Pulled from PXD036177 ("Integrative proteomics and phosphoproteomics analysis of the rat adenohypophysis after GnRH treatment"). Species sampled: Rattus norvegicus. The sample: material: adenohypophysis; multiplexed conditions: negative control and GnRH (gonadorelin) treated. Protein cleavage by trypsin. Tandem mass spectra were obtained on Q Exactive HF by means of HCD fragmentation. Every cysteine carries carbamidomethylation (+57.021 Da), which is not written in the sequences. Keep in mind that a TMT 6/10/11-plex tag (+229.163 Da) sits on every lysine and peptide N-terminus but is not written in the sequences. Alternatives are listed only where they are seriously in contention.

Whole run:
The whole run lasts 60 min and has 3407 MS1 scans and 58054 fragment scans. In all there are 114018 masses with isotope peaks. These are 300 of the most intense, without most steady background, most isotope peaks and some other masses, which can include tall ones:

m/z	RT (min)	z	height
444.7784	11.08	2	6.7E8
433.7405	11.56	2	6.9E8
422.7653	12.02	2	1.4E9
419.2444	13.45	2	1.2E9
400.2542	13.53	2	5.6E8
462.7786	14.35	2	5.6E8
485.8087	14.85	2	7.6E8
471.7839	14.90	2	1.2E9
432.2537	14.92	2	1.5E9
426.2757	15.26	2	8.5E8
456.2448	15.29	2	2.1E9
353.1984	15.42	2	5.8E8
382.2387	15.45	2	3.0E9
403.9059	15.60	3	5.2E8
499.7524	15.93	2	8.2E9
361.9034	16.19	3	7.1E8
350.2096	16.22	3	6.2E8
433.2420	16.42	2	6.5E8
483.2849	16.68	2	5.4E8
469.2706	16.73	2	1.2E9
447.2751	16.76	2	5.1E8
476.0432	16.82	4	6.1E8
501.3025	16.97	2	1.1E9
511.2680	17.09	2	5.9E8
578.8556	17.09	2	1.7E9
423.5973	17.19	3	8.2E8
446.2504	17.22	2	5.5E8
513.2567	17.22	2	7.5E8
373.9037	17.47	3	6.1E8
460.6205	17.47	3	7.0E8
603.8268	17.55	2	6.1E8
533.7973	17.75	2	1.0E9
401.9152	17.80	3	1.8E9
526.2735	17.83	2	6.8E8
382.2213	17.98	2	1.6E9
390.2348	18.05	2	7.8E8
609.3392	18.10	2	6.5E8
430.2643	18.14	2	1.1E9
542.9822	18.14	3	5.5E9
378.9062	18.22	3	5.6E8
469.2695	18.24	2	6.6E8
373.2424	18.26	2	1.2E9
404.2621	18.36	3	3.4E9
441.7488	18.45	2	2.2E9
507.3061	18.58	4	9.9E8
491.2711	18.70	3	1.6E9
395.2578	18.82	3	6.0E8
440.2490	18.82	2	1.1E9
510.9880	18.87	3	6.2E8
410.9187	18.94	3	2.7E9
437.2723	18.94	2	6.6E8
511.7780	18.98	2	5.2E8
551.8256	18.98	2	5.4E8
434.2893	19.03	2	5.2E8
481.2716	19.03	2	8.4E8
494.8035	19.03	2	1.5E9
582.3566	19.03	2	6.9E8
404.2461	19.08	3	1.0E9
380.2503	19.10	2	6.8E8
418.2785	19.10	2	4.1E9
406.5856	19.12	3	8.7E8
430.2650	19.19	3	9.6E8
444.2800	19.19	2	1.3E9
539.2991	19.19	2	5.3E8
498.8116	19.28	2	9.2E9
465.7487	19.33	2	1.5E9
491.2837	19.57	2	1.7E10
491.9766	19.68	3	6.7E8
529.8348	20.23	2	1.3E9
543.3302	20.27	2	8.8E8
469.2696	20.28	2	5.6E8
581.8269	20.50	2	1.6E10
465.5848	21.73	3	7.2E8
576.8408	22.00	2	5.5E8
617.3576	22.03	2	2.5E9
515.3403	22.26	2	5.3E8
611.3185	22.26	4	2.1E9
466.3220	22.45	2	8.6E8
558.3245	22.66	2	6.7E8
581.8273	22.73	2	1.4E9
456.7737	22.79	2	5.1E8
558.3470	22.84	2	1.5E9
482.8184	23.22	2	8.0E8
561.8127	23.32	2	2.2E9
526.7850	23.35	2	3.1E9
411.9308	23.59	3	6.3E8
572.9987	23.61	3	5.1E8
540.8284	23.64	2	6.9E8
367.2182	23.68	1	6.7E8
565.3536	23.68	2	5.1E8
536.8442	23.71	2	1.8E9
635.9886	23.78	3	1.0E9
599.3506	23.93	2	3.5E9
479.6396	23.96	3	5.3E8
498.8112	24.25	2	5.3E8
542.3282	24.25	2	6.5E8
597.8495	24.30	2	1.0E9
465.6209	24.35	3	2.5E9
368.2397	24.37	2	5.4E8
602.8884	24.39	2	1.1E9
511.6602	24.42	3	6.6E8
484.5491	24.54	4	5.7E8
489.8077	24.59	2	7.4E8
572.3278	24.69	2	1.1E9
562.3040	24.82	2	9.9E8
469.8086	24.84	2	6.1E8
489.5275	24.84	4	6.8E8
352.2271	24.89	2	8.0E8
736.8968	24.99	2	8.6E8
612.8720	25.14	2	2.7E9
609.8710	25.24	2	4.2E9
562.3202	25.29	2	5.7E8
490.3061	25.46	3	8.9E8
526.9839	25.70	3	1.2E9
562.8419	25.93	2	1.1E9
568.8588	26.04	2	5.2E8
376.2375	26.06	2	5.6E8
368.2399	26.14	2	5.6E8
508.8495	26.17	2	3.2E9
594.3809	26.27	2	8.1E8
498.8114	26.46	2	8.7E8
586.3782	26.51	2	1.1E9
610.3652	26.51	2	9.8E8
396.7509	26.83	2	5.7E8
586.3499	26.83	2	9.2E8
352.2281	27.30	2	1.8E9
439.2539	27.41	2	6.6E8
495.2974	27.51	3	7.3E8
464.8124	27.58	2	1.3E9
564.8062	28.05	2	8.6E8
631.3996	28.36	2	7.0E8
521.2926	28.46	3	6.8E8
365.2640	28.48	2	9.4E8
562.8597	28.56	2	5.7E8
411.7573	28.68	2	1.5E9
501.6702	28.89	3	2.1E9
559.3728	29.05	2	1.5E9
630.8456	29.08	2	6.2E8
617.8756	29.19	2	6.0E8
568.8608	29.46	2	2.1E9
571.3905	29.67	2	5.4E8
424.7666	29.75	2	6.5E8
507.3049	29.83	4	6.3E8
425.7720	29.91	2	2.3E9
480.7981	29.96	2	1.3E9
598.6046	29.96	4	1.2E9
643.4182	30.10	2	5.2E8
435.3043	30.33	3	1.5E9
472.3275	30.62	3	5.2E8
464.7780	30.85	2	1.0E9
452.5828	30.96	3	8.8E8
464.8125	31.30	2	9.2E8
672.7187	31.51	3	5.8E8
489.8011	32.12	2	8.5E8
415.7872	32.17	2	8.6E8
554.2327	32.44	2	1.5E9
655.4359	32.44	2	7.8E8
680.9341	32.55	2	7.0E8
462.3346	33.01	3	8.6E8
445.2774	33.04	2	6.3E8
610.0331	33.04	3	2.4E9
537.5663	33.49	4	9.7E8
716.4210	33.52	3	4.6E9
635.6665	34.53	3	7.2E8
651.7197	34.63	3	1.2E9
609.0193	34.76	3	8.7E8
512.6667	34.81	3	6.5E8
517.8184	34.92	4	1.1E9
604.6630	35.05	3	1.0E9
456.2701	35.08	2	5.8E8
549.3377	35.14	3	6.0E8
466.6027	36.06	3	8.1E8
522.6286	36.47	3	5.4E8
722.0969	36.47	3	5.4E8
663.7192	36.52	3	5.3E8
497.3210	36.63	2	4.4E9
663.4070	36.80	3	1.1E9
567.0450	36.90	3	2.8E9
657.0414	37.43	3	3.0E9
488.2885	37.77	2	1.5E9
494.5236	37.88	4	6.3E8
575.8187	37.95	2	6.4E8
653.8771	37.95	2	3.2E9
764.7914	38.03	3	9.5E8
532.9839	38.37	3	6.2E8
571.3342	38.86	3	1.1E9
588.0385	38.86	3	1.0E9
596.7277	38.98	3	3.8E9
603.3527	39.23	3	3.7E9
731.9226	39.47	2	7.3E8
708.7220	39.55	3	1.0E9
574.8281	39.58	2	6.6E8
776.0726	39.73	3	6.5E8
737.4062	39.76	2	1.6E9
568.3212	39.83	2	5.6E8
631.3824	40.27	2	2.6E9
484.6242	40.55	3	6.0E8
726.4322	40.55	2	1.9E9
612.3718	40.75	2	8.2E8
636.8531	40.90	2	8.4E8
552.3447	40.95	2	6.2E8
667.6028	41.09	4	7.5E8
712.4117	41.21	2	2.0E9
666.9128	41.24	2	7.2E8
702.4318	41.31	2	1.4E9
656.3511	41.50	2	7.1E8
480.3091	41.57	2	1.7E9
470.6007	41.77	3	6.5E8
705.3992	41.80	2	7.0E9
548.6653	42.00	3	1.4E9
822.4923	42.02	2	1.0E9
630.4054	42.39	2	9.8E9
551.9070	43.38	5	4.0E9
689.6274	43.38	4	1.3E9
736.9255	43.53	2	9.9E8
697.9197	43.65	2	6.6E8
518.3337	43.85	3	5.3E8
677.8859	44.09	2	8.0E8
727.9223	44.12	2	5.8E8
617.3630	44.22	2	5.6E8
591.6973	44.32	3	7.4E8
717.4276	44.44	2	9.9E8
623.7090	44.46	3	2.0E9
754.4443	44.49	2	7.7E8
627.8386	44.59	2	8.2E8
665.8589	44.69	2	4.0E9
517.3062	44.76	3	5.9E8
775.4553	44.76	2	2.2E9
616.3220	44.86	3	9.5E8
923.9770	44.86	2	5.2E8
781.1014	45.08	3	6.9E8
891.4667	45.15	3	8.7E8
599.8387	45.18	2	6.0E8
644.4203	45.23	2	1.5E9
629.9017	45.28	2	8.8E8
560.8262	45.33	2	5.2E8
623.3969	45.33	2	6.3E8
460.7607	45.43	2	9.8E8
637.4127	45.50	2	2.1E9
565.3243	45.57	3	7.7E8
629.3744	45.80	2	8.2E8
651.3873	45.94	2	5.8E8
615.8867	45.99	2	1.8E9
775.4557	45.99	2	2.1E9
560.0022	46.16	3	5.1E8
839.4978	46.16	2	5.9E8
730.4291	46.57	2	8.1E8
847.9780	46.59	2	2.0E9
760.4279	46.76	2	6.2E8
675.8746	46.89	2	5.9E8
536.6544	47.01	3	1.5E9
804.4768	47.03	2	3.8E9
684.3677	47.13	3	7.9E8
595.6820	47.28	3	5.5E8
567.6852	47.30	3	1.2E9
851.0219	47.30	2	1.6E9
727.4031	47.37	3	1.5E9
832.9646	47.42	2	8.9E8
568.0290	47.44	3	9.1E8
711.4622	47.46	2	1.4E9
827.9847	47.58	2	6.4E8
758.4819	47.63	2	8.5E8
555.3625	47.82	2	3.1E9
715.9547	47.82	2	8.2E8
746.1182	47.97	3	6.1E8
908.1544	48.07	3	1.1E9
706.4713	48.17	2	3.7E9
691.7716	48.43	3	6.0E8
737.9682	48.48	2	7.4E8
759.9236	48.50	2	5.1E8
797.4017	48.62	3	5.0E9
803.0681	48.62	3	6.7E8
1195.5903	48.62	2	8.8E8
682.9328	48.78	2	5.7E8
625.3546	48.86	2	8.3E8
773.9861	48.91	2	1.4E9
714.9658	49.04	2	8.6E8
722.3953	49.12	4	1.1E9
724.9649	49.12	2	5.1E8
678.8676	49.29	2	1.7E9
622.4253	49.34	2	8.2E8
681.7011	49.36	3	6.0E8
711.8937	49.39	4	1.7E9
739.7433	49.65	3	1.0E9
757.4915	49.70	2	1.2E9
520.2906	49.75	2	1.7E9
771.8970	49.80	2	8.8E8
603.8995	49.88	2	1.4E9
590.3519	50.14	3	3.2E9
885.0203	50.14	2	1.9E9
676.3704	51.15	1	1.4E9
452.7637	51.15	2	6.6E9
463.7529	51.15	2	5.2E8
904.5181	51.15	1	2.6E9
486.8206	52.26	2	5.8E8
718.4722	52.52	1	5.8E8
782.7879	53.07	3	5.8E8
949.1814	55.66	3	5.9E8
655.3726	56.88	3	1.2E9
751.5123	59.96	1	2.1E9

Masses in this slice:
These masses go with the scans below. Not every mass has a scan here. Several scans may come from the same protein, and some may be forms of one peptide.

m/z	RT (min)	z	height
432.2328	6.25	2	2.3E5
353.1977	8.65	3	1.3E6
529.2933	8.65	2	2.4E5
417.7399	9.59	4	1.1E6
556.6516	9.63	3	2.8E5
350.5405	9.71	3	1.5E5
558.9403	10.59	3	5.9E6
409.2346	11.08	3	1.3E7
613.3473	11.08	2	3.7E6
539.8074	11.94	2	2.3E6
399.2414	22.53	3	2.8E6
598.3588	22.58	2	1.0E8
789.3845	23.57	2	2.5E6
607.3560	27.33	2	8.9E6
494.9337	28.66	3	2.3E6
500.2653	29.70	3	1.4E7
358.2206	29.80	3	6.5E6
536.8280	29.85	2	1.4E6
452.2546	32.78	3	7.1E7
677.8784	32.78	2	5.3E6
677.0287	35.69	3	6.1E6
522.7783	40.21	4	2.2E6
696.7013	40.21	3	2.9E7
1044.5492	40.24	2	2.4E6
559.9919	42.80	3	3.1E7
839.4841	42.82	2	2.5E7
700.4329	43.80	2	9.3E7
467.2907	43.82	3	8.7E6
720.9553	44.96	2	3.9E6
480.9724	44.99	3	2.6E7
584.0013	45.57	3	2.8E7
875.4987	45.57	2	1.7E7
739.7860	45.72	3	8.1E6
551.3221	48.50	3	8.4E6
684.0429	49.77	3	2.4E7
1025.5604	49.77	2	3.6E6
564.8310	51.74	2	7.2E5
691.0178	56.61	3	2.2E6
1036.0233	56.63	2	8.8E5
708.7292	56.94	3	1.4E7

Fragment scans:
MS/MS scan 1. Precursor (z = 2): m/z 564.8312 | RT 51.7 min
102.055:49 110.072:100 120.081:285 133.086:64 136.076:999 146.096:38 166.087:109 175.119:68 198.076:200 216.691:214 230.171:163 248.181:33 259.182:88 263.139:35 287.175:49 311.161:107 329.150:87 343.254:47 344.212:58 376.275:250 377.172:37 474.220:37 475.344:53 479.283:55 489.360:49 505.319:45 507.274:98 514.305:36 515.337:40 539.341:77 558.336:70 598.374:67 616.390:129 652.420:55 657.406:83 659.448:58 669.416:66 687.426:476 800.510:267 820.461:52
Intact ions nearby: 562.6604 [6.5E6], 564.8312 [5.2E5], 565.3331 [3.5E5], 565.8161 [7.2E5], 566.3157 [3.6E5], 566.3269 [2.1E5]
First choice: LATTALYF (99%)
Protein: Heme oxygenase 2 (Hmox2, P23711)
Matched peaks: 120.08: F immonium, 136.08: Y immonium, 166.09: y1, 230.17: tag ion, 329.15: y2, 343.25: b1, 515.34: b3, 598.37: b4-H2O, 616.39: b4, 669.42: b5-H2O, 687.43: b5, 800.51: b6

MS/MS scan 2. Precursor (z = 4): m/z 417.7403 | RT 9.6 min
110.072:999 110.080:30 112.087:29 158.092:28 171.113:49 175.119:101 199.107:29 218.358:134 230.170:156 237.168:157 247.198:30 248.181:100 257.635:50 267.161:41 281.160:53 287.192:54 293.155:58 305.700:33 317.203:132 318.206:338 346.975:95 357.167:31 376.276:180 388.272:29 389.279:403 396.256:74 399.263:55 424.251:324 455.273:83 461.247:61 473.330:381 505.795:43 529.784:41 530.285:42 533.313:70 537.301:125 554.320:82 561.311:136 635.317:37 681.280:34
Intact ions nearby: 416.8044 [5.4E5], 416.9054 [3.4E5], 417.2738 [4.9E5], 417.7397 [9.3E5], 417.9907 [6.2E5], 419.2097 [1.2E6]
First choice: GHHPTLGEHPK (99%)
Protein: EGF domain-specific O-linked N-acetylglucosamine transferase (Eogt, Q5NDL0)
Matched peaks: 110.07: H immonium, 171.11: internal-LG, 199.11: internal-PT, 230.17: tag ion, 237.17: y2++, 281.16: b3++, 287.19: b1, 305.70: y3++, 376.28: y1, 396.26: a2, 424.25: b2, 455.27: y6++, 473.33: y2, 505.80: y7++, 529.78: b8++, 530.29: b8++ isotope, 533.31: a3, 554.32: y8++, 561.31: b3, 635.32: internal-PTLGEH

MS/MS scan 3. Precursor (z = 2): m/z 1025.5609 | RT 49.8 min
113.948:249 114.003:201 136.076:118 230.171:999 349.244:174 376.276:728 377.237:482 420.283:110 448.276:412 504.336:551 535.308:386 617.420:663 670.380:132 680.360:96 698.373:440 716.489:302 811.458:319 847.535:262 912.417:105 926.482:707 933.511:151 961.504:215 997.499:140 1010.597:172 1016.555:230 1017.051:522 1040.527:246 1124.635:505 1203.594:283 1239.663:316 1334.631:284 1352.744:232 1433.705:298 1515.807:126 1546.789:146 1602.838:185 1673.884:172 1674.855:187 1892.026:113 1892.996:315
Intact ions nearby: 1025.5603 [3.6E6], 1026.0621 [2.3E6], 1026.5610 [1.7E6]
First choice: FASYIDNYMVLQK (99%)
Protein: Sialate O-acetylesterase (Siae, A0A0A0MY22)
Matched peaks: 136.08: Y immonium, 230.17: tag ion, 349.24: a1, 376.28: y1, 377.24: b1, 420.28: a2, 448.28: b2, 504.34: y2, 535.31: b3, 617.42: y3, 670.38: a4, 680.36: b4-H2O, 698.37: b4, 716.49: y4, 811.46: b5, 847.54: y5, 926.48: b6, 1010.60: y6, 1016.56: precursor-H2O++, 1017.05: precursor-NH3++, 1040.53: b7, 1124.64: y7, 1203.59: b8, 1239.66: y8, 1334.63: b9, 1352.74: y9, 1433.71: b10, 1515.81: y10, 1546.79: b11, 1602.84: y11, 1673.88: y12, 1674.86: b12

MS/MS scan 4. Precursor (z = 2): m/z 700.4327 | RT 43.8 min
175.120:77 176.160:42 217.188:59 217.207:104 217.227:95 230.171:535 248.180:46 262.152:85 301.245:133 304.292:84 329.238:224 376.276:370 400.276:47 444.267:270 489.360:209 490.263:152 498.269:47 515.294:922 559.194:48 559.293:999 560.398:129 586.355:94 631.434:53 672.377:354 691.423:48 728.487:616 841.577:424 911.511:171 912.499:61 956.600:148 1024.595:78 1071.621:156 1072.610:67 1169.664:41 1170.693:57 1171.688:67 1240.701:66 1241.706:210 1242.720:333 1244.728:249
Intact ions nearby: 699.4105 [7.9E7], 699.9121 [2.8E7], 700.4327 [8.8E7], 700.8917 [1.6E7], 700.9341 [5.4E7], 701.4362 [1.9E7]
First choice: VDDLPAALK (99%)
Protein: Protein GOLM2 (Golm2, D3ZW58)
Matched peaks: 230.17: tag ion, 301.25: a1, 329.24: b1, 376.28: y1, 444.27: b2, 489.36: y2, 559.29: b3, 560.40: y3, 631.43: y4, 672.38: b4, 691.42: precursor-H2O++, 728.49: y5, 841.58: y6, 911.51: b7, 956.60: y7, 1024.60: b8, 1071.62: y8

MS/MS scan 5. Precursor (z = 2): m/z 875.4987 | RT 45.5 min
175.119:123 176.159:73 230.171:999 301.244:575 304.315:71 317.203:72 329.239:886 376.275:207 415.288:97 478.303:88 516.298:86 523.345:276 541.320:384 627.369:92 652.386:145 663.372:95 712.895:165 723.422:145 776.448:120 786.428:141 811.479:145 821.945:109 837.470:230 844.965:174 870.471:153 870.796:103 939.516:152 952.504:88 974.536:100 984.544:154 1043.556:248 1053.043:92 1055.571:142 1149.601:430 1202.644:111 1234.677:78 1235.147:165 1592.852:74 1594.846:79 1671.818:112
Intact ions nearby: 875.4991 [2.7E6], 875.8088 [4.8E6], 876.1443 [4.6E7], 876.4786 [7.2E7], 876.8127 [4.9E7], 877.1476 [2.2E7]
First choice: SAQFLYPAVQLQR (90%)
Protein: Alpha-mannosidase 2C1 (Man2c1, P21139)
Matched peaks: 175.12: y1, 230.17: tag ion, 317.20: b1, 516.30: b3, 663.37: b4, 776.45: b5, 811.48: y7, 939.52: b6, 974.54: y8
Apparently also in the isolation window: VPDGKPENEFAFNAEFK/3 at m/z 876.15, with 376.28: y1, 523.35: y2, 541.32: b3, 652.39: y3, 723.42: y4, 837.47: y5, 1055.57: y7, 1202.64: y8, 1671.82: y12

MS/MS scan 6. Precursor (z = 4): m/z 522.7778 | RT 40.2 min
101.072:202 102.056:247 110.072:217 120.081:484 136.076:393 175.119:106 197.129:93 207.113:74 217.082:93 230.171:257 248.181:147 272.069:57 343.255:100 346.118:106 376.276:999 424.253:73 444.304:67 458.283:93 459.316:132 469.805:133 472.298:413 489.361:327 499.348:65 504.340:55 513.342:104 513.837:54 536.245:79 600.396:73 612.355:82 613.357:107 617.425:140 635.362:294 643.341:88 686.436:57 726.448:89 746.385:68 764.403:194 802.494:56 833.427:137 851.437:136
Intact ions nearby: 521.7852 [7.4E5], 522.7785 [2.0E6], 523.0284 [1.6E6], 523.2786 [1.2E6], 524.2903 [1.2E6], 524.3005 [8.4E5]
First choice: LEYESFQCGQQIK (99%)
Protein: Protein GOLM2 (Golm2, D3ZW58)
Matched peaks: 101.07: Q immonium, 102.06: E immonium, 120.08: F immonium, 136.08: Y immonium, 217.08: internal-ES, 230.17: tag ion, 343.26: b1, 346.12: internal-QCG, 376.28: y1, 444.30: a2, 472.30: b2, 489.36: y2, 600.40: y3-NH3, 617.43: y3, 635.36: b3, 764.40: b4, 802.49: y5, 833.43: b5-H2O, 851.44: b5

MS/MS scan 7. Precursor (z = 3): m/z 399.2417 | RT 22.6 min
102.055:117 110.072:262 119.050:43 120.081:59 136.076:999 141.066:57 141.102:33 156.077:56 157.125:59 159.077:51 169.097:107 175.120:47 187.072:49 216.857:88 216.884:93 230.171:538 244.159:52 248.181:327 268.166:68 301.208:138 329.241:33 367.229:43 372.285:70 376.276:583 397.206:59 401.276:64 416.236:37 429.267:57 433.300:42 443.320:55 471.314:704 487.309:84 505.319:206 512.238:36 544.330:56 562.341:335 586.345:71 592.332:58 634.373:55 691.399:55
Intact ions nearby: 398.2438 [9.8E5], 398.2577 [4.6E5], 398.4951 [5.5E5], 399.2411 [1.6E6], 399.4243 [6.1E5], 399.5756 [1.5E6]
First choice: AVAYGEK (98%)
Protein: Sialate O-acetylesterase (Siae, A0A0A0MY22)
Matched peaks: 102.06: E immonium, 136.08: Y immonium, 159.08: internal-GE-CO, 187.07: internal-GE, 230.17: tag ion, 244.16: y2-H2O++, 301.21: b1, 372.29: a2, 376.28: y1, 443.32: a3, 471.31: b3, 487.31: y2-H2O, 505.32: y2, 544.33: y3-H2O, 562.34: y3, 634.37: b4, 691.40: b5

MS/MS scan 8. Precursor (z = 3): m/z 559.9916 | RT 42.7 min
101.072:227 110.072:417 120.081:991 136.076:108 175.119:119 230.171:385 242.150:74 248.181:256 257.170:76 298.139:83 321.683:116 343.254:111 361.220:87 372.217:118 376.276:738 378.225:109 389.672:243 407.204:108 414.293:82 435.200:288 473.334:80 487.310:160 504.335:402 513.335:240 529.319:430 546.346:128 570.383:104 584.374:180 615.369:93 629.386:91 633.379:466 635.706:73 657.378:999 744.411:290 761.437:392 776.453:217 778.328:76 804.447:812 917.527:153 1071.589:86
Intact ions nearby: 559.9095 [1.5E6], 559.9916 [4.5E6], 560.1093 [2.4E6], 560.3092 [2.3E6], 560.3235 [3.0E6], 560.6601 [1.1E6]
First choice: LADQFLQEQK (99%)
Protein: Protein GOLM2 (Golm2, D3ZW58)
Matched peaks: 101.07: Q immonium, 120.08: F immonium, 230.17: tag ion, 242.15: internal-LQ, 343.25: b1, 372.22: y4-H2O++, 376.28: y1, 414.29: b2, 487.31: y2-NH3, 504.34: y2, 529.32: b3, 615.37: y3-H2O, 629.39: a4, 633.38: y3, 657.38: b4, 744.41: y4-NH3, 761.44: y4, 776.45: a5, 804.45: b5, 917.53: b6

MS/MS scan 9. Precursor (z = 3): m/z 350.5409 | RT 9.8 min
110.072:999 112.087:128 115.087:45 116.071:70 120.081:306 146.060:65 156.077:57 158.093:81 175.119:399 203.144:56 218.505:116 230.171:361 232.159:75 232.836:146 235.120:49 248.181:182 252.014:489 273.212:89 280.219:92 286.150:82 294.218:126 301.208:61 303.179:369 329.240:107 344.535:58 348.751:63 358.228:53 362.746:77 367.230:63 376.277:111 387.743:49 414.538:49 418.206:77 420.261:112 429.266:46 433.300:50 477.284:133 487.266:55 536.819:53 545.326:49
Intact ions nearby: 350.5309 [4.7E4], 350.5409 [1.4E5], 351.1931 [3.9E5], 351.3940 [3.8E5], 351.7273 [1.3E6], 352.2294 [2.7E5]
First choice: VPHSPQR (90%)
Protein: 3-hydroxyanthranilate 3,4-dioxygenase (Haao, P46953)
Matched peaks: 110.07: H immonium, 112.09: R-NH3 immonium, 158.09: y1-NH3, 175.12: y1, 230.17: tag ion, 286.15: y2-NH3, 303.18: y2, 329.24: b1, 344.54: precursor-H2O+++, 487.27: y4

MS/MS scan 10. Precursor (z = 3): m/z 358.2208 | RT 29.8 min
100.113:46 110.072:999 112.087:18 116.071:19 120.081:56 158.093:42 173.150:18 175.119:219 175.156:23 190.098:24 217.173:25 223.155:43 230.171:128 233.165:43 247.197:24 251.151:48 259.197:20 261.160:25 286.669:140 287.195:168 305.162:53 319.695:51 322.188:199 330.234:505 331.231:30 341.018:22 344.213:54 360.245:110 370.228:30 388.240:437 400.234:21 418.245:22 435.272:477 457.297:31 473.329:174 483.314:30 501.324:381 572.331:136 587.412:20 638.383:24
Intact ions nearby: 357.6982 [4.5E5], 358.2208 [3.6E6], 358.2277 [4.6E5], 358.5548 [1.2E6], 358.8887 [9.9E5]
First choice: GTIHLFR (99%)
Protein: Zinc transporter 6 (Slc30a6, A0A8J8YBF1)
Matched peaks: 110.07: H immonium, 112.09: R-NH3 immonium, 120.08: F immonium, 158.09: y1-NH3, 175.12: y1, 223.16: internal-IH-CO, 230.17: tag ion, 233.17: internal-LF-CO, 251.15: internal-IH, 259.20: a1, 261.16: internal-LF, 286.67: y4++, 287.20: b1, 305.16: y2-NH3, 319.70: b4++, 322.19: y2, 360.25: a2, 370.23: b2-H2O, 388.24: b2, 418.25: y3-NH3, 435.27: y3, 473.33: a3, 483.31: b3-H2O, 501.32: b3, 572.33: y4, 638.38: b4

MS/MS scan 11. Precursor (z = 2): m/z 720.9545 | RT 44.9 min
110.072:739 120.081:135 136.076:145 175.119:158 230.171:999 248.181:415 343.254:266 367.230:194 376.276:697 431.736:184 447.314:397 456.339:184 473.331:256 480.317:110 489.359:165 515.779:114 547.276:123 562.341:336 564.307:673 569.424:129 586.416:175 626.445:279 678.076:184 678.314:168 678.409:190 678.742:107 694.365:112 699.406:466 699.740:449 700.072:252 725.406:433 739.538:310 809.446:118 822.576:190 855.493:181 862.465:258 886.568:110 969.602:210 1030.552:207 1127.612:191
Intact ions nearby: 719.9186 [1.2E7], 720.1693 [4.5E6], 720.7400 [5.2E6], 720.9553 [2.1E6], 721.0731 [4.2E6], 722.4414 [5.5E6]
First choice: HLFLDLPK (99%)
Protein: Methionine--tRNA ligase, cytoplasmic (Mars1, D3Z941)
Matched peaks: 110.07: H immonium, 120.08: F immonium, 230.17: tag ion, 367.23: b1, 376.28: y1, 473.33: y2, 480.32: b2, 586.42: y3, 855.49: b5

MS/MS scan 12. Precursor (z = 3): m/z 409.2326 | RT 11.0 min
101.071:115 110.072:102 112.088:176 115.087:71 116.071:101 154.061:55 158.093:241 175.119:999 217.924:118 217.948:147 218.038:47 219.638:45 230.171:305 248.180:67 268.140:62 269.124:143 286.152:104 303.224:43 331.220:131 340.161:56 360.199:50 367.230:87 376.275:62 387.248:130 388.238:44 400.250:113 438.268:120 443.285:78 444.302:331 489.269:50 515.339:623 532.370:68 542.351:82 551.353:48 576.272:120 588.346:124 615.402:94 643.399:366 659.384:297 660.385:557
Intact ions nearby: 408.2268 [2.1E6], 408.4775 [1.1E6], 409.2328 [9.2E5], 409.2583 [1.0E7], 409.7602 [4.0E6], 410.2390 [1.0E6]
First choice: HALVSEGQR (98%)
Protein: EGF domain-specific O-linked N-acetylglucosamine transferase (Eogt, Q5NDL0)
Matched peaks: 101.07: Q immonium, 110.07: H immonium, 112.09: R-NH3 immonium, 158.09: y1-NH3, 175.12: y1, 219.64: b2++, 230.17: tag ion, 286.15: y2-NH3, 360.20: y3, 367.23: b1, 438.27: b2, 551.35: b3, 576.27: y5

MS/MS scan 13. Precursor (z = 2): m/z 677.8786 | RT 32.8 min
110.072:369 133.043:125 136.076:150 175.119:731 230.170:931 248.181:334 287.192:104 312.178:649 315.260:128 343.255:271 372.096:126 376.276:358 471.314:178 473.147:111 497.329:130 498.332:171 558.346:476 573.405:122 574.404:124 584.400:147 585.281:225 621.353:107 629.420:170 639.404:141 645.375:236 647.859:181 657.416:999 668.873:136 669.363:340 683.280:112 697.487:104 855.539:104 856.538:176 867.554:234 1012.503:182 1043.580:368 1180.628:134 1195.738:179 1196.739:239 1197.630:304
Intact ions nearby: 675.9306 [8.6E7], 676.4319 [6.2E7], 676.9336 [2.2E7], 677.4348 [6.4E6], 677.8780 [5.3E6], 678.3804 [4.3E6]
First choice: LQLLCGEHR (99%)
Protein: Metaxin-1 (Mtx1, A0A0G2JU49)
Matched peaks: 110.07: H immonium, 133.04: C(cam) immonium, 175.12: y1, 230.17: tag ion, 312.18: y2, 315.26: a1, 343.26: b1, 471.31: b2, 584.40: b3, 668.87: precursor-H2O++, 669.36: precursor-NH3++, 697.49: b4, 1012.50: y8, 1043.58: b7, 1180.63: b8

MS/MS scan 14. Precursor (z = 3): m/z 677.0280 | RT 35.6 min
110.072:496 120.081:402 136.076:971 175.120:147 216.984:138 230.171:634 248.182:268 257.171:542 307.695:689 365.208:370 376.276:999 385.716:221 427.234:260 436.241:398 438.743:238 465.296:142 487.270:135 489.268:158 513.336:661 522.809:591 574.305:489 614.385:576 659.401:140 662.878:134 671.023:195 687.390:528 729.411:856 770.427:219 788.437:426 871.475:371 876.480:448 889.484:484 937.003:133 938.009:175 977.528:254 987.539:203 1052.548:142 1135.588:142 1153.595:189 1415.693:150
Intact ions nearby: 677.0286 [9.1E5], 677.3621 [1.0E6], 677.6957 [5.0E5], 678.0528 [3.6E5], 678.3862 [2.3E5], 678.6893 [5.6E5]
First choice: GAESITTYTFN[Deamidated]THK (99%)
Protein: Centromere protein V (Cenpv, D4A9A3)
Matched peaks: 110.07: H immonium, 120.08: F immonium, 136.08: Y immonium, 230.17: tag ion, 257.17: y2++, 307.70: y3++, 365.21: y4++, 376.28: y1, 438.74: y5++, 487.27: b3, 489.27: y6++, 513.34: y2, 574.31: b4, 614.39: y3, 671.02: precursor-H2O+++, 687.39: b5, 729.41: y4, 770.43: b6-H2O, 788.44: b6, 871.48: b7-H2O, 876.48: y5, 889.48: b7, 977.53: y6, 1052.55: b8, 1135.59: b9-H2O, 1153.60: b9, 1415.69: b11

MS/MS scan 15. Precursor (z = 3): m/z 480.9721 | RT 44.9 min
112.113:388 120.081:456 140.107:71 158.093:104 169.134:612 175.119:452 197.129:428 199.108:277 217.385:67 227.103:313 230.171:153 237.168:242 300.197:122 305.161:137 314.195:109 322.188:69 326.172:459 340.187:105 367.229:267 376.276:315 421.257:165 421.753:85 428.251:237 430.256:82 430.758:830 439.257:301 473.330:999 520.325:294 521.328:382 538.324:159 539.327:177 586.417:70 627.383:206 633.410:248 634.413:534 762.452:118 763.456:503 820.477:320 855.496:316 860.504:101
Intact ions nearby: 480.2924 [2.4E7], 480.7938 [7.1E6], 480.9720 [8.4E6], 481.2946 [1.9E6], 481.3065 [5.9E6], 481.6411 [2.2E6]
Same neutral mass as scan 11, in a different charge state and at about the same time. The peaks in common include that scan's b1, b5, y1, y2 and y3.
First choice: HLFLDLPK (99%)
Protein: Methionine--tRNA ligase, cytoplasmic (Mars1, D3Z941)
Matched peaks: 120.08: F immonium, 230.17: tag ion, 237.17: y2++, 314.20: b3++, 326.17: internal-DLP, 367.23: b1, 376.28: y1, 428.25: b5++, 439.26: internal-LDLP, 473.33: y2, 586.42: y3, 627.38: b3, 855.50: b5

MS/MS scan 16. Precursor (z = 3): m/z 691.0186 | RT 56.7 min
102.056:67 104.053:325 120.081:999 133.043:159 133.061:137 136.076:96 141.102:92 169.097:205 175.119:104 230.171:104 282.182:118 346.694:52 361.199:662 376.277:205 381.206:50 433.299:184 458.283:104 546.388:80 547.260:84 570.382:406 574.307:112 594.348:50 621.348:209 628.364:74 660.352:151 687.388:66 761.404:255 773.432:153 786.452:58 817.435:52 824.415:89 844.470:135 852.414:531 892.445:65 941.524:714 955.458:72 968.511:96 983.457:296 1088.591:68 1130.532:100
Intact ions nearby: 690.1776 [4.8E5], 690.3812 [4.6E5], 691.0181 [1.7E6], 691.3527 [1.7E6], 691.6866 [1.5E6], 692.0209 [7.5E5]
First choice: DLYACMFPALIADWR (99%)
Protein: Sialate O-acetylesterase (Siae, A0A0A0MY22)
Matched peaks: 104.05: M immonium, 120.08: F immonium, 133.04: C(cam) immonium, 136.08: Y immonium, 141.10: internal-PA-CO, 169.10: internal-PA, 175.12: y1, 230.17: tag ion, 282.18: internal-PAL, 361.20: y2, 458.28: b2, 547.26: y4, 621.35: b3, 660.35: y5, 773.43: y6, 824.42: a5, 844.47: y7, 852.41: b5, 941.52: y8, 955.46: a6, 983.46: b6, 1088.59: y9, 1130.53: b7

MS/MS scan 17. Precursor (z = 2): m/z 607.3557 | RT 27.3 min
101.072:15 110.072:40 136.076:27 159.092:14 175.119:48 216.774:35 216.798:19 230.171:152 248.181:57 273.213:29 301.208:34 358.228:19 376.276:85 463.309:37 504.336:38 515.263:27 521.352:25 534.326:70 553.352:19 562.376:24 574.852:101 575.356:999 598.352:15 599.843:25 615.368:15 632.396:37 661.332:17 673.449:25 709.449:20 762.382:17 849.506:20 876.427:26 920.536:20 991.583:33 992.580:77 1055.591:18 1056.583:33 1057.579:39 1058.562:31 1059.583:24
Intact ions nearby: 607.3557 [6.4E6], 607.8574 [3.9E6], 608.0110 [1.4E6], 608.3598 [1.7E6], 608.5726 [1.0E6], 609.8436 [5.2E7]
First choice: AGM[Oxidation]FVSK (90%)
Protein: Methionine--tRNA ligase, cytoplasmic (Mars1, D3Z941)
Matched peaks: 230.17: tag ion, 273.21: a1, 301.21: b1, 358.23: b2, 376.28: y1, 463.31: y2, 562.38: y3, 575.36: precursor-CH4SO++, 598.35: precursor-H2O++, 709.45: y4, 849.51: y6-CH4SO

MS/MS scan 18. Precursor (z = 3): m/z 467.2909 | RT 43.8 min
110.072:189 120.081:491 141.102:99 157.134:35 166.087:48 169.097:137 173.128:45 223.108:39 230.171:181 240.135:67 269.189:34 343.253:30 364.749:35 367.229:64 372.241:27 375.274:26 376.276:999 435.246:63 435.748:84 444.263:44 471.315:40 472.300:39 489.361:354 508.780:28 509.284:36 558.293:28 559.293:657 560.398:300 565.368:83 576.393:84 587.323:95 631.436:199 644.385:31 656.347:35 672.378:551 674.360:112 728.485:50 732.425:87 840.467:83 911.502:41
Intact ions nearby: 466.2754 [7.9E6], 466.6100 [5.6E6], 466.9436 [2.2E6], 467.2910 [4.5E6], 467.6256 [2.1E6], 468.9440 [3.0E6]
Same neutral mass as scan 4, in a different charge state and at about the same time. The peaks in common include scan 4's b3, b4, b7, y1, y2, y3, y4 and y5.
First choice: VDDLPAALK (99%)
Protein: Protein GOLM2 (Golm2, D3ZW58)
Matched peaks: 141.10: internal-PA-CO, 169.10: internal-PA, 230.17: tag ion, 240.14: internal-PAA, 364.75: y5++, 376.28: y1, 444.26: b2, 489.36: y2, 559.29: b3, 560.40: y3, 631.44: y4, 644.39: a4, 672.38: b4, 728.49: y5, 840.47: b6, 911.50: b7

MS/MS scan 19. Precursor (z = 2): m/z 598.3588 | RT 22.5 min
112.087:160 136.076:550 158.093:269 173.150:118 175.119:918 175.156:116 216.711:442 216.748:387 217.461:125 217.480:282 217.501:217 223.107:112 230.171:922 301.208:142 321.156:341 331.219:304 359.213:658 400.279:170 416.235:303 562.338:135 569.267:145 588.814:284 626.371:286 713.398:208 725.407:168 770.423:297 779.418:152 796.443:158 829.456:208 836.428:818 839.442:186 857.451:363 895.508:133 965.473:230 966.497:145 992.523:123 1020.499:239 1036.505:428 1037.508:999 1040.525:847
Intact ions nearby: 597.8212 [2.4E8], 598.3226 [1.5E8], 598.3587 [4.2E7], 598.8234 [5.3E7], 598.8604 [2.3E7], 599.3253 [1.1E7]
First choice: AVAYGEK (90%)
Protein: Sialate O-acetylesterase (Siae, A0A0A0MY22)
Matched peaks: 136.08: Y immonium, 230.17: tag ion, 301.21: b1, 400.28: b2, 562.34: y3, 725.41: y4, 779.42: y5-NH3, 796.44: y5, 895.51: y6
Apparently also in the isolation window: EGPLSGSYR/2 at m/z 597.82, with 175.12: y1, 416.24: b2, 569.27: y5, 626.37: b4, 770.42: b6, 836.43: y8

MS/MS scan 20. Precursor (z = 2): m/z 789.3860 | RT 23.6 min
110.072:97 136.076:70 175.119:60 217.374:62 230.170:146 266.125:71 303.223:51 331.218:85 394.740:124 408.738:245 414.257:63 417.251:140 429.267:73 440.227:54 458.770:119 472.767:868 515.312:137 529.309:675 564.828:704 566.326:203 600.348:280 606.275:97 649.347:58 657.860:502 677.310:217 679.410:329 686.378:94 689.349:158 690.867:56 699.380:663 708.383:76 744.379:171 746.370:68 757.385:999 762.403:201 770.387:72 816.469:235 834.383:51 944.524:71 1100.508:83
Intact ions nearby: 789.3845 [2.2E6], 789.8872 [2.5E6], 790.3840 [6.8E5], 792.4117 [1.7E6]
First choice: TM[Oxidation]PGSDWTPNAR (90%)
Protein: Methionine--tRNA ligase, cytoplasmic (Mars1, D3Z941)
Matched peaks: 175.12: y1, 230.17: tag ion, 303.22: a1, 331.22: b1, 414.26: b2-CH4SO, 440.23: y4-NH3, 744.38: y6, 757.39: precursor-CH4SO++, 770.39: b6-CH4SO, 834.38: b6, 1100.51: y10

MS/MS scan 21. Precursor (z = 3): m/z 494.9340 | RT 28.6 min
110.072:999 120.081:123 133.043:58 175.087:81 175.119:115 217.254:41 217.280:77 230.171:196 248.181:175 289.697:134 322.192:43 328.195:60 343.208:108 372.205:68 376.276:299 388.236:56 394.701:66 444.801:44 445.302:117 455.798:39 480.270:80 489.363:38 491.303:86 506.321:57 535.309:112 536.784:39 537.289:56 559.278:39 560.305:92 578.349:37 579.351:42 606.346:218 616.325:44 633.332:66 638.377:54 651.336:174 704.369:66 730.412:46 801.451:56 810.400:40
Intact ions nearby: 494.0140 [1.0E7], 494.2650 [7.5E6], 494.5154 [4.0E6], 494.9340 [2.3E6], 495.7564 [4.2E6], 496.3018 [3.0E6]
First choice: VACIGAW[Oxidation]HPAR (90%)
Protein: Large ribosomal subunit protein uL3 (Rpl3, P21531)
Matched peaks: 110.07: H immonium, 133.04: C(cam) immonium, 175.12: y1, 230.17: tag ion, 343.21: y3, 480.27: y4, 560.31: b3, 730.41: b5, 801.45: b6, 810.40: y7

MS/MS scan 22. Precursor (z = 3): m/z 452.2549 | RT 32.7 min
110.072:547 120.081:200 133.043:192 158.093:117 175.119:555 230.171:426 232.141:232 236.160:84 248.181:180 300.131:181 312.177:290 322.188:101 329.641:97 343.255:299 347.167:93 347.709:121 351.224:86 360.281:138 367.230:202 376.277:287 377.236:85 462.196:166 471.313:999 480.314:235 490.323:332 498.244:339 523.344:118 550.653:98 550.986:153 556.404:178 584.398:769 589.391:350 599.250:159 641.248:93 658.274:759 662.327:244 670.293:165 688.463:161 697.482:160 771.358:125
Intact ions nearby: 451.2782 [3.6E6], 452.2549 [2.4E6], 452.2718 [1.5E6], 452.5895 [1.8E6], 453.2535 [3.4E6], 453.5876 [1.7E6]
The same neutral mass as scan 13, at another charge and at about the same time. Recurring here: that scan's b1, b2, b3, b4, y1 and y2.
First choice: LQLLCGEHR (99%)
Protein: Metaxin-1 (Mtx1, A0A0G2JU49)
Matched peaks: 110.07: H immonium, 133.04: C(cam) immonium, 158.09: y1-NH3, 175.12: y1, 230.17: tag ion, 312.18: y2, 329.64: y5++, 343.26: b1, 471.31: b2, 498.24: y4, 556.40: a3, 584.40: b3, 641.25: y5-NH3, 658.27: y5, 697.48: b4, 771.36: y6
Apparently also in the isolation window: FLVVAHDDGR/3 at m/z 453.25, with 232.14: y2, 347.17: y3, 462.20: y4, 490.32: b2, 589.39: b3, 599.25: y5, 670.29: y6, 688.46: b4

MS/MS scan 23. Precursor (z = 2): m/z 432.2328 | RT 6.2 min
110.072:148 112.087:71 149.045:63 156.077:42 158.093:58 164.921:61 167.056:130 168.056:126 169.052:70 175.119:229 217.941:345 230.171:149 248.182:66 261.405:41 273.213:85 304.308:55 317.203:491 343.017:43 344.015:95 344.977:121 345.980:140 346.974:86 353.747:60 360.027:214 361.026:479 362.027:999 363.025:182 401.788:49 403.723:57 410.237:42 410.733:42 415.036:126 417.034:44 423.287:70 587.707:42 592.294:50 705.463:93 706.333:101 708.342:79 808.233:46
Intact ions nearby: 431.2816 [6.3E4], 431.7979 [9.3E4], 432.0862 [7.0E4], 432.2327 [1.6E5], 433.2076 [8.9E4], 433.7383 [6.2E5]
First choice: unassigned

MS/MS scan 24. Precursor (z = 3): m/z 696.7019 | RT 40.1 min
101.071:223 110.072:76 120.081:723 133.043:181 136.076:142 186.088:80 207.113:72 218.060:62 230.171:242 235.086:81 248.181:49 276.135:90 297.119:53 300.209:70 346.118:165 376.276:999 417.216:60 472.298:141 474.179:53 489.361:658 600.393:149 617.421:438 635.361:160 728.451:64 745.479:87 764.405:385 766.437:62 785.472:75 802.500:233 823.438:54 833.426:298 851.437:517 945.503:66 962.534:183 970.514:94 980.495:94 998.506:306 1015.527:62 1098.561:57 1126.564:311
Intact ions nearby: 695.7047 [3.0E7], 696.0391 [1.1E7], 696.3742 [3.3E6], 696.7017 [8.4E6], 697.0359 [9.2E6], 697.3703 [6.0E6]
The same neutral mass as scan 6, at another charge and at about the same time. Recurring here: scan 6's b2, b3, b4, b5, y1, y2, y3 and y5.
First choice: LEYESFQCGQQIK (99%)
Protein: Protein GOLM2 (Golm2, D3ZW58)
Matched peaks: 101.07: Q immonium, 120.08: F immonium, 133.04: C(cam) immonium, 136.08: Y immonium, 186.09: internal-GQ, 218.06: internal-CG, 230.17: tag ion, 276.14: internal-FQ, 346.12: internal-QCG, 376.28: y1, 472.30: b2, 474.18: internal-QCGQ, 489.36: y2, 600.39: y3-NH3, 617.42: y3, 635.36: b3, 728.45: y4-NH3, 745.48: y4, 764.41: b4, 785.47: y5-NH3, 802.50: y5, 823.44: a5, 833.43: b5-H2O, 851.44: b5, 945.50: y6-NH3, 962.53: y6, 970.51: a6, 980.50: b6-H2O, 998.51: b6, 1126.56: b7

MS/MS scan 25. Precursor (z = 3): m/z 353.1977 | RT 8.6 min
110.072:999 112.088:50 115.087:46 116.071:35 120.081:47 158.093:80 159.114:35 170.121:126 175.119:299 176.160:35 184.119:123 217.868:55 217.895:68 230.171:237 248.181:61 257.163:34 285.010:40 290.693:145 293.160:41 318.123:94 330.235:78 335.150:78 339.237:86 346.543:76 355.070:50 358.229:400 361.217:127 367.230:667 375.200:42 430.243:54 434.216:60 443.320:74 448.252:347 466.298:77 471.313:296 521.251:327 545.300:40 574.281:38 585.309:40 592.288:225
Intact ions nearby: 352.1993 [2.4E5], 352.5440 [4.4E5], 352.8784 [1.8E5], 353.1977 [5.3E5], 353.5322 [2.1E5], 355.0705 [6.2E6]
First choice: HVASVCR (99%)
Protein: EGF domain-specific O-linked N-acetylglucosamine transferase (Eogt, Q5NDL0)
Matched peaks: 110.07: H immonium, 112.09: R-NH3 immonium, 158.09: y1-NH3, 175.12: y1, 184.12: b1++, 230.17: tag ion, 318.12: y2-NH3, 335.15: y2, 339.24: a1, 367.23: b1, 434.22: y3, 466.30: b2, 521.25: y4, 574.28: y5-H2O, 592.29: y5

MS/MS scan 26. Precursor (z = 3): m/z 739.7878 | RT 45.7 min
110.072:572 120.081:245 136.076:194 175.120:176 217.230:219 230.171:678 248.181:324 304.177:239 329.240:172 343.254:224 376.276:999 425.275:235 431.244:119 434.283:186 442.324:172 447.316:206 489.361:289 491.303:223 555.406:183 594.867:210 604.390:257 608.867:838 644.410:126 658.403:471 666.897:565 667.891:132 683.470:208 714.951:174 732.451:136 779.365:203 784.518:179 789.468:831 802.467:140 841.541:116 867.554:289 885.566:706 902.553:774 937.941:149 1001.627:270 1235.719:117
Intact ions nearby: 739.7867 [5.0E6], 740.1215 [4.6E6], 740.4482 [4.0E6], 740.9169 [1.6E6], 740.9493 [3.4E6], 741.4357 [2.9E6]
First choice: VLLQTTPPHVIGQLDK (99%)
Protein: Zinc transporter 6 (Slc30a6, A0A8J8YBF1)
Matched peaks: 110.07: H immonium, 230.17: tag ion, 329.24: b1, 376.28: y1, 431.24: internal-PPHV, 442.32: b2, 491.30: y2, 555.41: b3, 604.39: y3, 608.87: b9++, 658.40: b10++, 666.90: y10++, 683.47: b4, 714.95: b11++, 732.45: y4, 784.52: b5, 789.47: y5, 867.55: b6-H2O, 885.57: b6, 902.55: y6, 1001.63: y7, 1235.72: y9

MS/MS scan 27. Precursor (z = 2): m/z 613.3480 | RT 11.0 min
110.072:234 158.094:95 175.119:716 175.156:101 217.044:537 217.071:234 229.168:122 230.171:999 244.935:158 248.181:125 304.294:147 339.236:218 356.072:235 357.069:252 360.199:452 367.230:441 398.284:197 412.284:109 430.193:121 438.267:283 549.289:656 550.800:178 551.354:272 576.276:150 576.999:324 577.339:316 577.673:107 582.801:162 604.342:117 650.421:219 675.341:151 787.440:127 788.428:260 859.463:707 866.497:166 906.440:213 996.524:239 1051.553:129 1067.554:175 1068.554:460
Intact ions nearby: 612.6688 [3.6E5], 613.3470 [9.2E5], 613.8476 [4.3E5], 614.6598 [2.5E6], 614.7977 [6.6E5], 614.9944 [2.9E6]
Same neutral mass as scan 12, at another charge and at about the same time. Recurring here: that scan's b1, b2, b3, y1, y3 and y5.
First choice: HALVSEGQR (99%)
Protein: EGF domain-specific O-linked N-acetylglucosamine transferase (Eogt, Q5NDL0)
Matched peaks: 110.07: H immonium, 158.09: y1-NH3, 175.12: y1, 230.17: tag ion, 339.24: a1, 360.20: y3, 367.23: b1, 438.27: b2, 551.35: b3, 576.28: y5, 604.34: precursor-H2O++, 650.42: b4, 675.34: y6, 788.43: y7, 859.46: y8, 866.50: b6

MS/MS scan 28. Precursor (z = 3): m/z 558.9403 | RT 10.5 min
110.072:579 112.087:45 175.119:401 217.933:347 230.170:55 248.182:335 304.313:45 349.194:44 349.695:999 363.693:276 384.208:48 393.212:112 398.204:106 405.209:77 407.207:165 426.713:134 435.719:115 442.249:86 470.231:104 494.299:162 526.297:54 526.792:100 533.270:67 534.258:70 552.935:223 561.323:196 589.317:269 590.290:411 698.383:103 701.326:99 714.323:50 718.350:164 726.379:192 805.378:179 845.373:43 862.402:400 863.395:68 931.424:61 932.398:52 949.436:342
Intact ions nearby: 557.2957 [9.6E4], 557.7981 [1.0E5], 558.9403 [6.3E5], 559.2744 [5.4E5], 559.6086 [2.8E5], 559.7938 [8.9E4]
First choice: Q[Ammonia-loss]TFHSGSQGQTER (75%)
Protein: Sialate O-acetylesterase (Siae, A0A0A0MY22), if the peptide is right
Matched peaks: 110.07: H immonium, 112.09: R-NH3 immonium, 175.12: y1, 230.17: tag ion, 363.69: b4++, 398.20: b5-H2O++, 405.21: y3, 407.21: b5++, 426.71: b6-H2O++, 435.72: b6++, 442.25: b2, 470.23: b7-H2O++, 533.27: y4, 534.26: b8-H2O++, 552.94: precursor-H2O+++, 561.32: a3, 589.32: b3, 590.29: y5, 698.38: a4, 701.33: y6-NH3, 718.35: y6, 726.38: b4, 805.38: y7, 845.37: y8-NH3, 862.40: y8, 931.42: y9-H2O, 932.40: y9-NH3, 949.44: y9

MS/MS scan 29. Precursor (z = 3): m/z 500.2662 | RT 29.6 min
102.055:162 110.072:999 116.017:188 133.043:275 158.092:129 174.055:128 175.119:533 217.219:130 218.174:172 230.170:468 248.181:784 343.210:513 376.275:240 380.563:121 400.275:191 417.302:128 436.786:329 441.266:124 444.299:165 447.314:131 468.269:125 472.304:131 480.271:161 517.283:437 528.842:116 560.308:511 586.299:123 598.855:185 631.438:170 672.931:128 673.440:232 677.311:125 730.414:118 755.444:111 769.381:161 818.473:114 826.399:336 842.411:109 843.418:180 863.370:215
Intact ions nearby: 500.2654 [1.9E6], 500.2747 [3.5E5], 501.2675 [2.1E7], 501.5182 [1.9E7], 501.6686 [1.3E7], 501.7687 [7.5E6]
Compared with scan 21, the neutral mass is about 16.00 Da heavier. Shared peaks include that scan's b3, b5, y1, y3 and y4. Moved by the same mass: that scan's y7 to 826.40.
First choice: VACIGAW[Dioxidation]HPAR (90%)
Protein: Large ribosomal subunit protein uL3 (Rpl3, P21531)
Matched peaks: 110.07: H immonium, 133.04: C(cam) immonium, 158.09: y1-NH3, 175.12: y1, 230.17: tag ion, 343.21: y3, 400.28: b2, 480.27: y4, 560.31: b3, 730.41: b5, 769.38: y6, 826.40: y7

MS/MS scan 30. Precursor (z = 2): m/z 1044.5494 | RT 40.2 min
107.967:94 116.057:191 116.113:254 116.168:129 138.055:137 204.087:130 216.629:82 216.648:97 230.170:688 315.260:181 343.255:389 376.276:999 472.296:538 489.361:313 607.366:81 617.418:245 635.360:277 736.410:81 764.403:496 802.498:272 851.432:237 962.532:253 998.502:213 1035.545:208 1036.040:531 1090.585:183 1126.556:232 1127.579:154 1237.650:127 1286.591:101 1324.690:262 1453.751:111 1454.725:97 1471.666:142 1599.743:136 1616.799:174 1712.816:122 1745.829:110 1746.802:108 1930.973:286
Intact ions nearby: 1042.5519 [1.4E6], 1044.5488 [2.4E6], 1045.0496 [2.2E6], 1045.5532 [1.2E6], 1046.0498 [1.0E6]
The same neutral mass as scan 24, in a different charge state and at about the same time. Shared peaks include that scan's b5, b6, b7, y1, y2, y3, y5 and y6.
First choice: LEYESFQCGQQIK (99%)
Protein: Protein GOLM2 (Golm2, D3ZW58)
Matched peaks: 230.17: tag ion, 315.26: a1, 343.26: b1, 376.28: y1, 472.30: b2, 489.36: y2, 607.37: a3, 617.42: y3, 635.36: b3, 736.41: a4, 764.40: b4, 802.50: y5, 851.43: b5, 962.53: y6, 998.50: b6, 1035.55: precursor-H2O++, 1036.04: precursor-NH3++, 1090.59: y7, 1126.56: b7, 1237.65: y8, 1286.59: b8, 1324.69: y9, 1471.67: b10, 1599.74: b11, 1616.80: y11, 1712.82: b12, 1745.83: y12

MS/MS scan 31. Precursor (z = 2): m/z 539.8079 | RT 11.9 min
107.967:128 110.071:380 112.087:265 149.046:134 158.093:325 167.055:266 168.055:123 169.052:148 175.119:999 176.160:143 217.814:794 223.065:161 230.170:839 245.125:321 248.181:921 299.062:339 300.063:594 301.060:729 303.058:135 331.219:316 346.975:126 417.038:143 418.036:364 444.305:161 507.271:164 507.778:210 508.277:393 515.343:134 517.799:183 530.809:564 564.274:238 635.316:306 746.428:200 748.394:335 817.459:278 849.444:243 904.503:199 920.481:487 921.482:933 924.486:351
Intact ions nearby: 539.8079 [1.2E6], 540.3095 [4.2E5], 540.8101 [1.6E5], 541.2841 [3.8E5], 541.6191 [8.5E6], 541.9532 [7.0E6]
First choice: TLAGSSASR (99%)
Protein: Thrombospondin type-1 domain-containing protein 4 (Thsd4, A0A8I6AN95)
Matched peaks: 112.09: R-NH3 immonium, 158.09: y1-NH3, 175.12: y1, 230.17: tag ion, 245.13: y2-NH3, 331.22: b1, 444.31: b2, 515.34: b3, 530.81: precursor-H2O++, 564.27: y6, 635.32: y7, 746.43: b6, 748.39: y8, 817.46: b7, 904.50: b8

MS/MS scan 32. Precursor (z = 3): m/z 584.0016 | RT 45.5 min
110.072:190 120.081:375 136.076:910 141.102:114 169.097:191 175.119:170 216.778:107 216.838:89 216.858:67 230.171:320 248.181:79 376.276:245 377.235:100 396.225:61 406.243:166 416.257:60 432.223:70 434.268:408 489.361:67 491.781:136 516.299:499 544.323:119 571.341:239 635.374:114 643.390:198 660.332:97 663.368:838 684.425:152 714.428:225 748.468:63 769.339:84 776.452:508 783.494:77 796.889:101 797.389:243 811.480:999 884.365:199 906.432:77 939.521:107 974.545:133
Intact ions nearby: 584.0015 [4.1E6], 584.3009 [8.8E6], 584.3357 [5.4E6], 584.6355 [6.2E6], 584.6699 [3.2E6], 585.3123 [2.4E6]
Same neutral mass as scan 5, in a different charge state and at about the same time. Recurring here: that scan's b3, b4, b5, b6, y1, y7 and y8.
First choice: SAQFLYPAVQLQR (99%)
Protein: Alpha-mannosidase 2C1 (Man2c1, P21139)
Matched peaks: 120.08: F immonium, 136.08: Y immonium, 141.10: internal-PA-CO, 169.10: internal-PA, 175.12: y1, 230.17: tag ion, 396.23: internal-PAVQ, 406.24: y7++, 516.30: b3, 544.32: y4, 635.37: a4, 643.39: y5, 663.37: b4, 714.43: y6, 776.45: b5, 811.48: y7, 939.52: b6, 974.55: y8

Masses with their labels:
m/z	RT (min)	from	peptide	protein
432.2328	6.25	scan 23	not assigned	-
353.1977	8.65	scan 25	HVASVCR	Eogt
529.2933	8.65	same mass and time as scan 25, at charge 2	HVASVCR	Eogt
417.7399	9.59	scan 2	GHHPTLGEHPK	Eogt
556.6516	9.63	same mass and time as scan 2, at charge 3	GHHPTLGEHPK	Eogt
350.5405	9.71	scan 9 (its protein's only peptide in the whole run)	VPHSPQR	Haao (rests on one peptide)
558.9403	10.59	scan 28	Q[Ammonia-loss]TFHSGSQGQTER (uncertain)	Siae, if the peptide is right
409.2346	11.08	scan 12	HALVSEGQR	Eogt
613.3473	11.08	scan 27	HALVSEGQR	Eogt
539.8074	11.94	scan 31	TLAGSSASR	Thsd4
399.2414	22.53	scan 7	AVAYGEK	Siae
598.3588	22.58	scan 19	AVAYGEK	Siae
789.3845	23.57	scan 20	TM[Oxidation]PGSDWTPNAR	Mars1
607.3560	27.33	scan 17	AGM[Oxidation]FVSK	Mars1
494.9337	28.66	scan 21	VACIGAW[Oxidation]HPAR	Rpl3
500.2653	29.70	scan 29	VACIGAW[Dioxidation]HPAR	Rpl3
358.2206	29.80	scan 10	GTIHLFR	Slc30a6
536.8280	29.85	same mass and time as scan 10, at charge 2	GTIHLFR	Slc30a6
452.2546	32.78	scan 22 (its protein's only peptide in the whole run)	LQLLCGEHR	Mtx1 (rests on one peptide)
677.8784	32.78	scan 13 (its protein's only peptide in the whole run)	LQLLCGEHR	Mtx1 (rests on one peptide)
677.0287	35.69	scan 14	GAESITTYTFN[Deamidated]THK	Cenpv
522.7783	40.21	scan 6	LEYESFQCGQQIK	Golm2
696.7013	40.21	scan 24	LEYESFQCGQQIK	Golm2
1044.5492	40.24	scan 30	LEYESFQCGQQIK	Golm2
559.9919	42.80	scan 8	LADQFLQEQK	Golm2
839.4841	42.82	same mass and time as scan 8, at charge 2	LADQFLQEQK	Golm2
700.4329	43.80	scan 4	VDDLPAALK	Golm2
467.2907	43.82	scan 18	VDDLPAALK	Golm2
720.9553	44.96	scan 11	HLFLDLPK	Mars1
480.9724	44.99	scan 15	HLFLDLPK	Mars1
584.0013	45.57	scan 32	SAQFLYPAVQLQR	Man2c1
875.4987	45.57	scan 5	SAQFLYPAVQLQR	Man2c1
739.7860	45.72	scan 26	VLLQTTPPHVIGQLDK	Slc30a6
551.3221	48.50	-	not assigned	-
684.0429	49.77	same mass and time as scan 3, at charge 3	FASYIDNYMVLQK	Siae
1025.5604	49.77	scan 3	FASYIDNYMVLQK	Siae
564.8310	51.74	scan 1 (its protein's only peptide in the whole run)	LATTALYF	Hmox2 (rests on one peptide)
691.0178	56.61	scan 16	DLYACMFPALIADWR	Siae
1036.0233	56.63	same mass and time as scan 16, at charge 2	DLYACMFPALIADWR	Siae
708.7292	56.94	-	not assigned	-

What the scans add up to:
- Scans 2, 12, 25 and 27: 3 peptides of EGF domain-specific O-linked N-acetylglucosamine transferase (Eogt, Q5NDL0). These scans cover residues 56-62, 192-200 and 480-490 of its 527 residues.
- Scans 3, 7, 16 and 19: 3 peptides of Sialate O-acetylesterase (Siae, A0A0A0MY22). These scans cover residues 28-40, 314-328 and 421-427 of its 542 residues. Scan 28 may belong here too.
- Scans 4, 6, 8, 18, 24 and 30: 3 peptides of Protein GOLM2 (Golm2, D3ZW58). These scans cover residues 158-170, 183-192 and 261-269 of its 435 residues.
- Scans 10 and 26: 2 peptides of Zinc transporter 6 (Slc30a6, A0A8J8YBF1). These scans cover residues 2-8 and 258-273 of its 465 residues.
- Scans 11, 15, 17 and 20: 3 peptides of Methionine--tRNA ligase, cytoplasmic (Mars1, D3Z941). These scans cover residues 451-458, 470-481 and 659-665 of its 979 residues.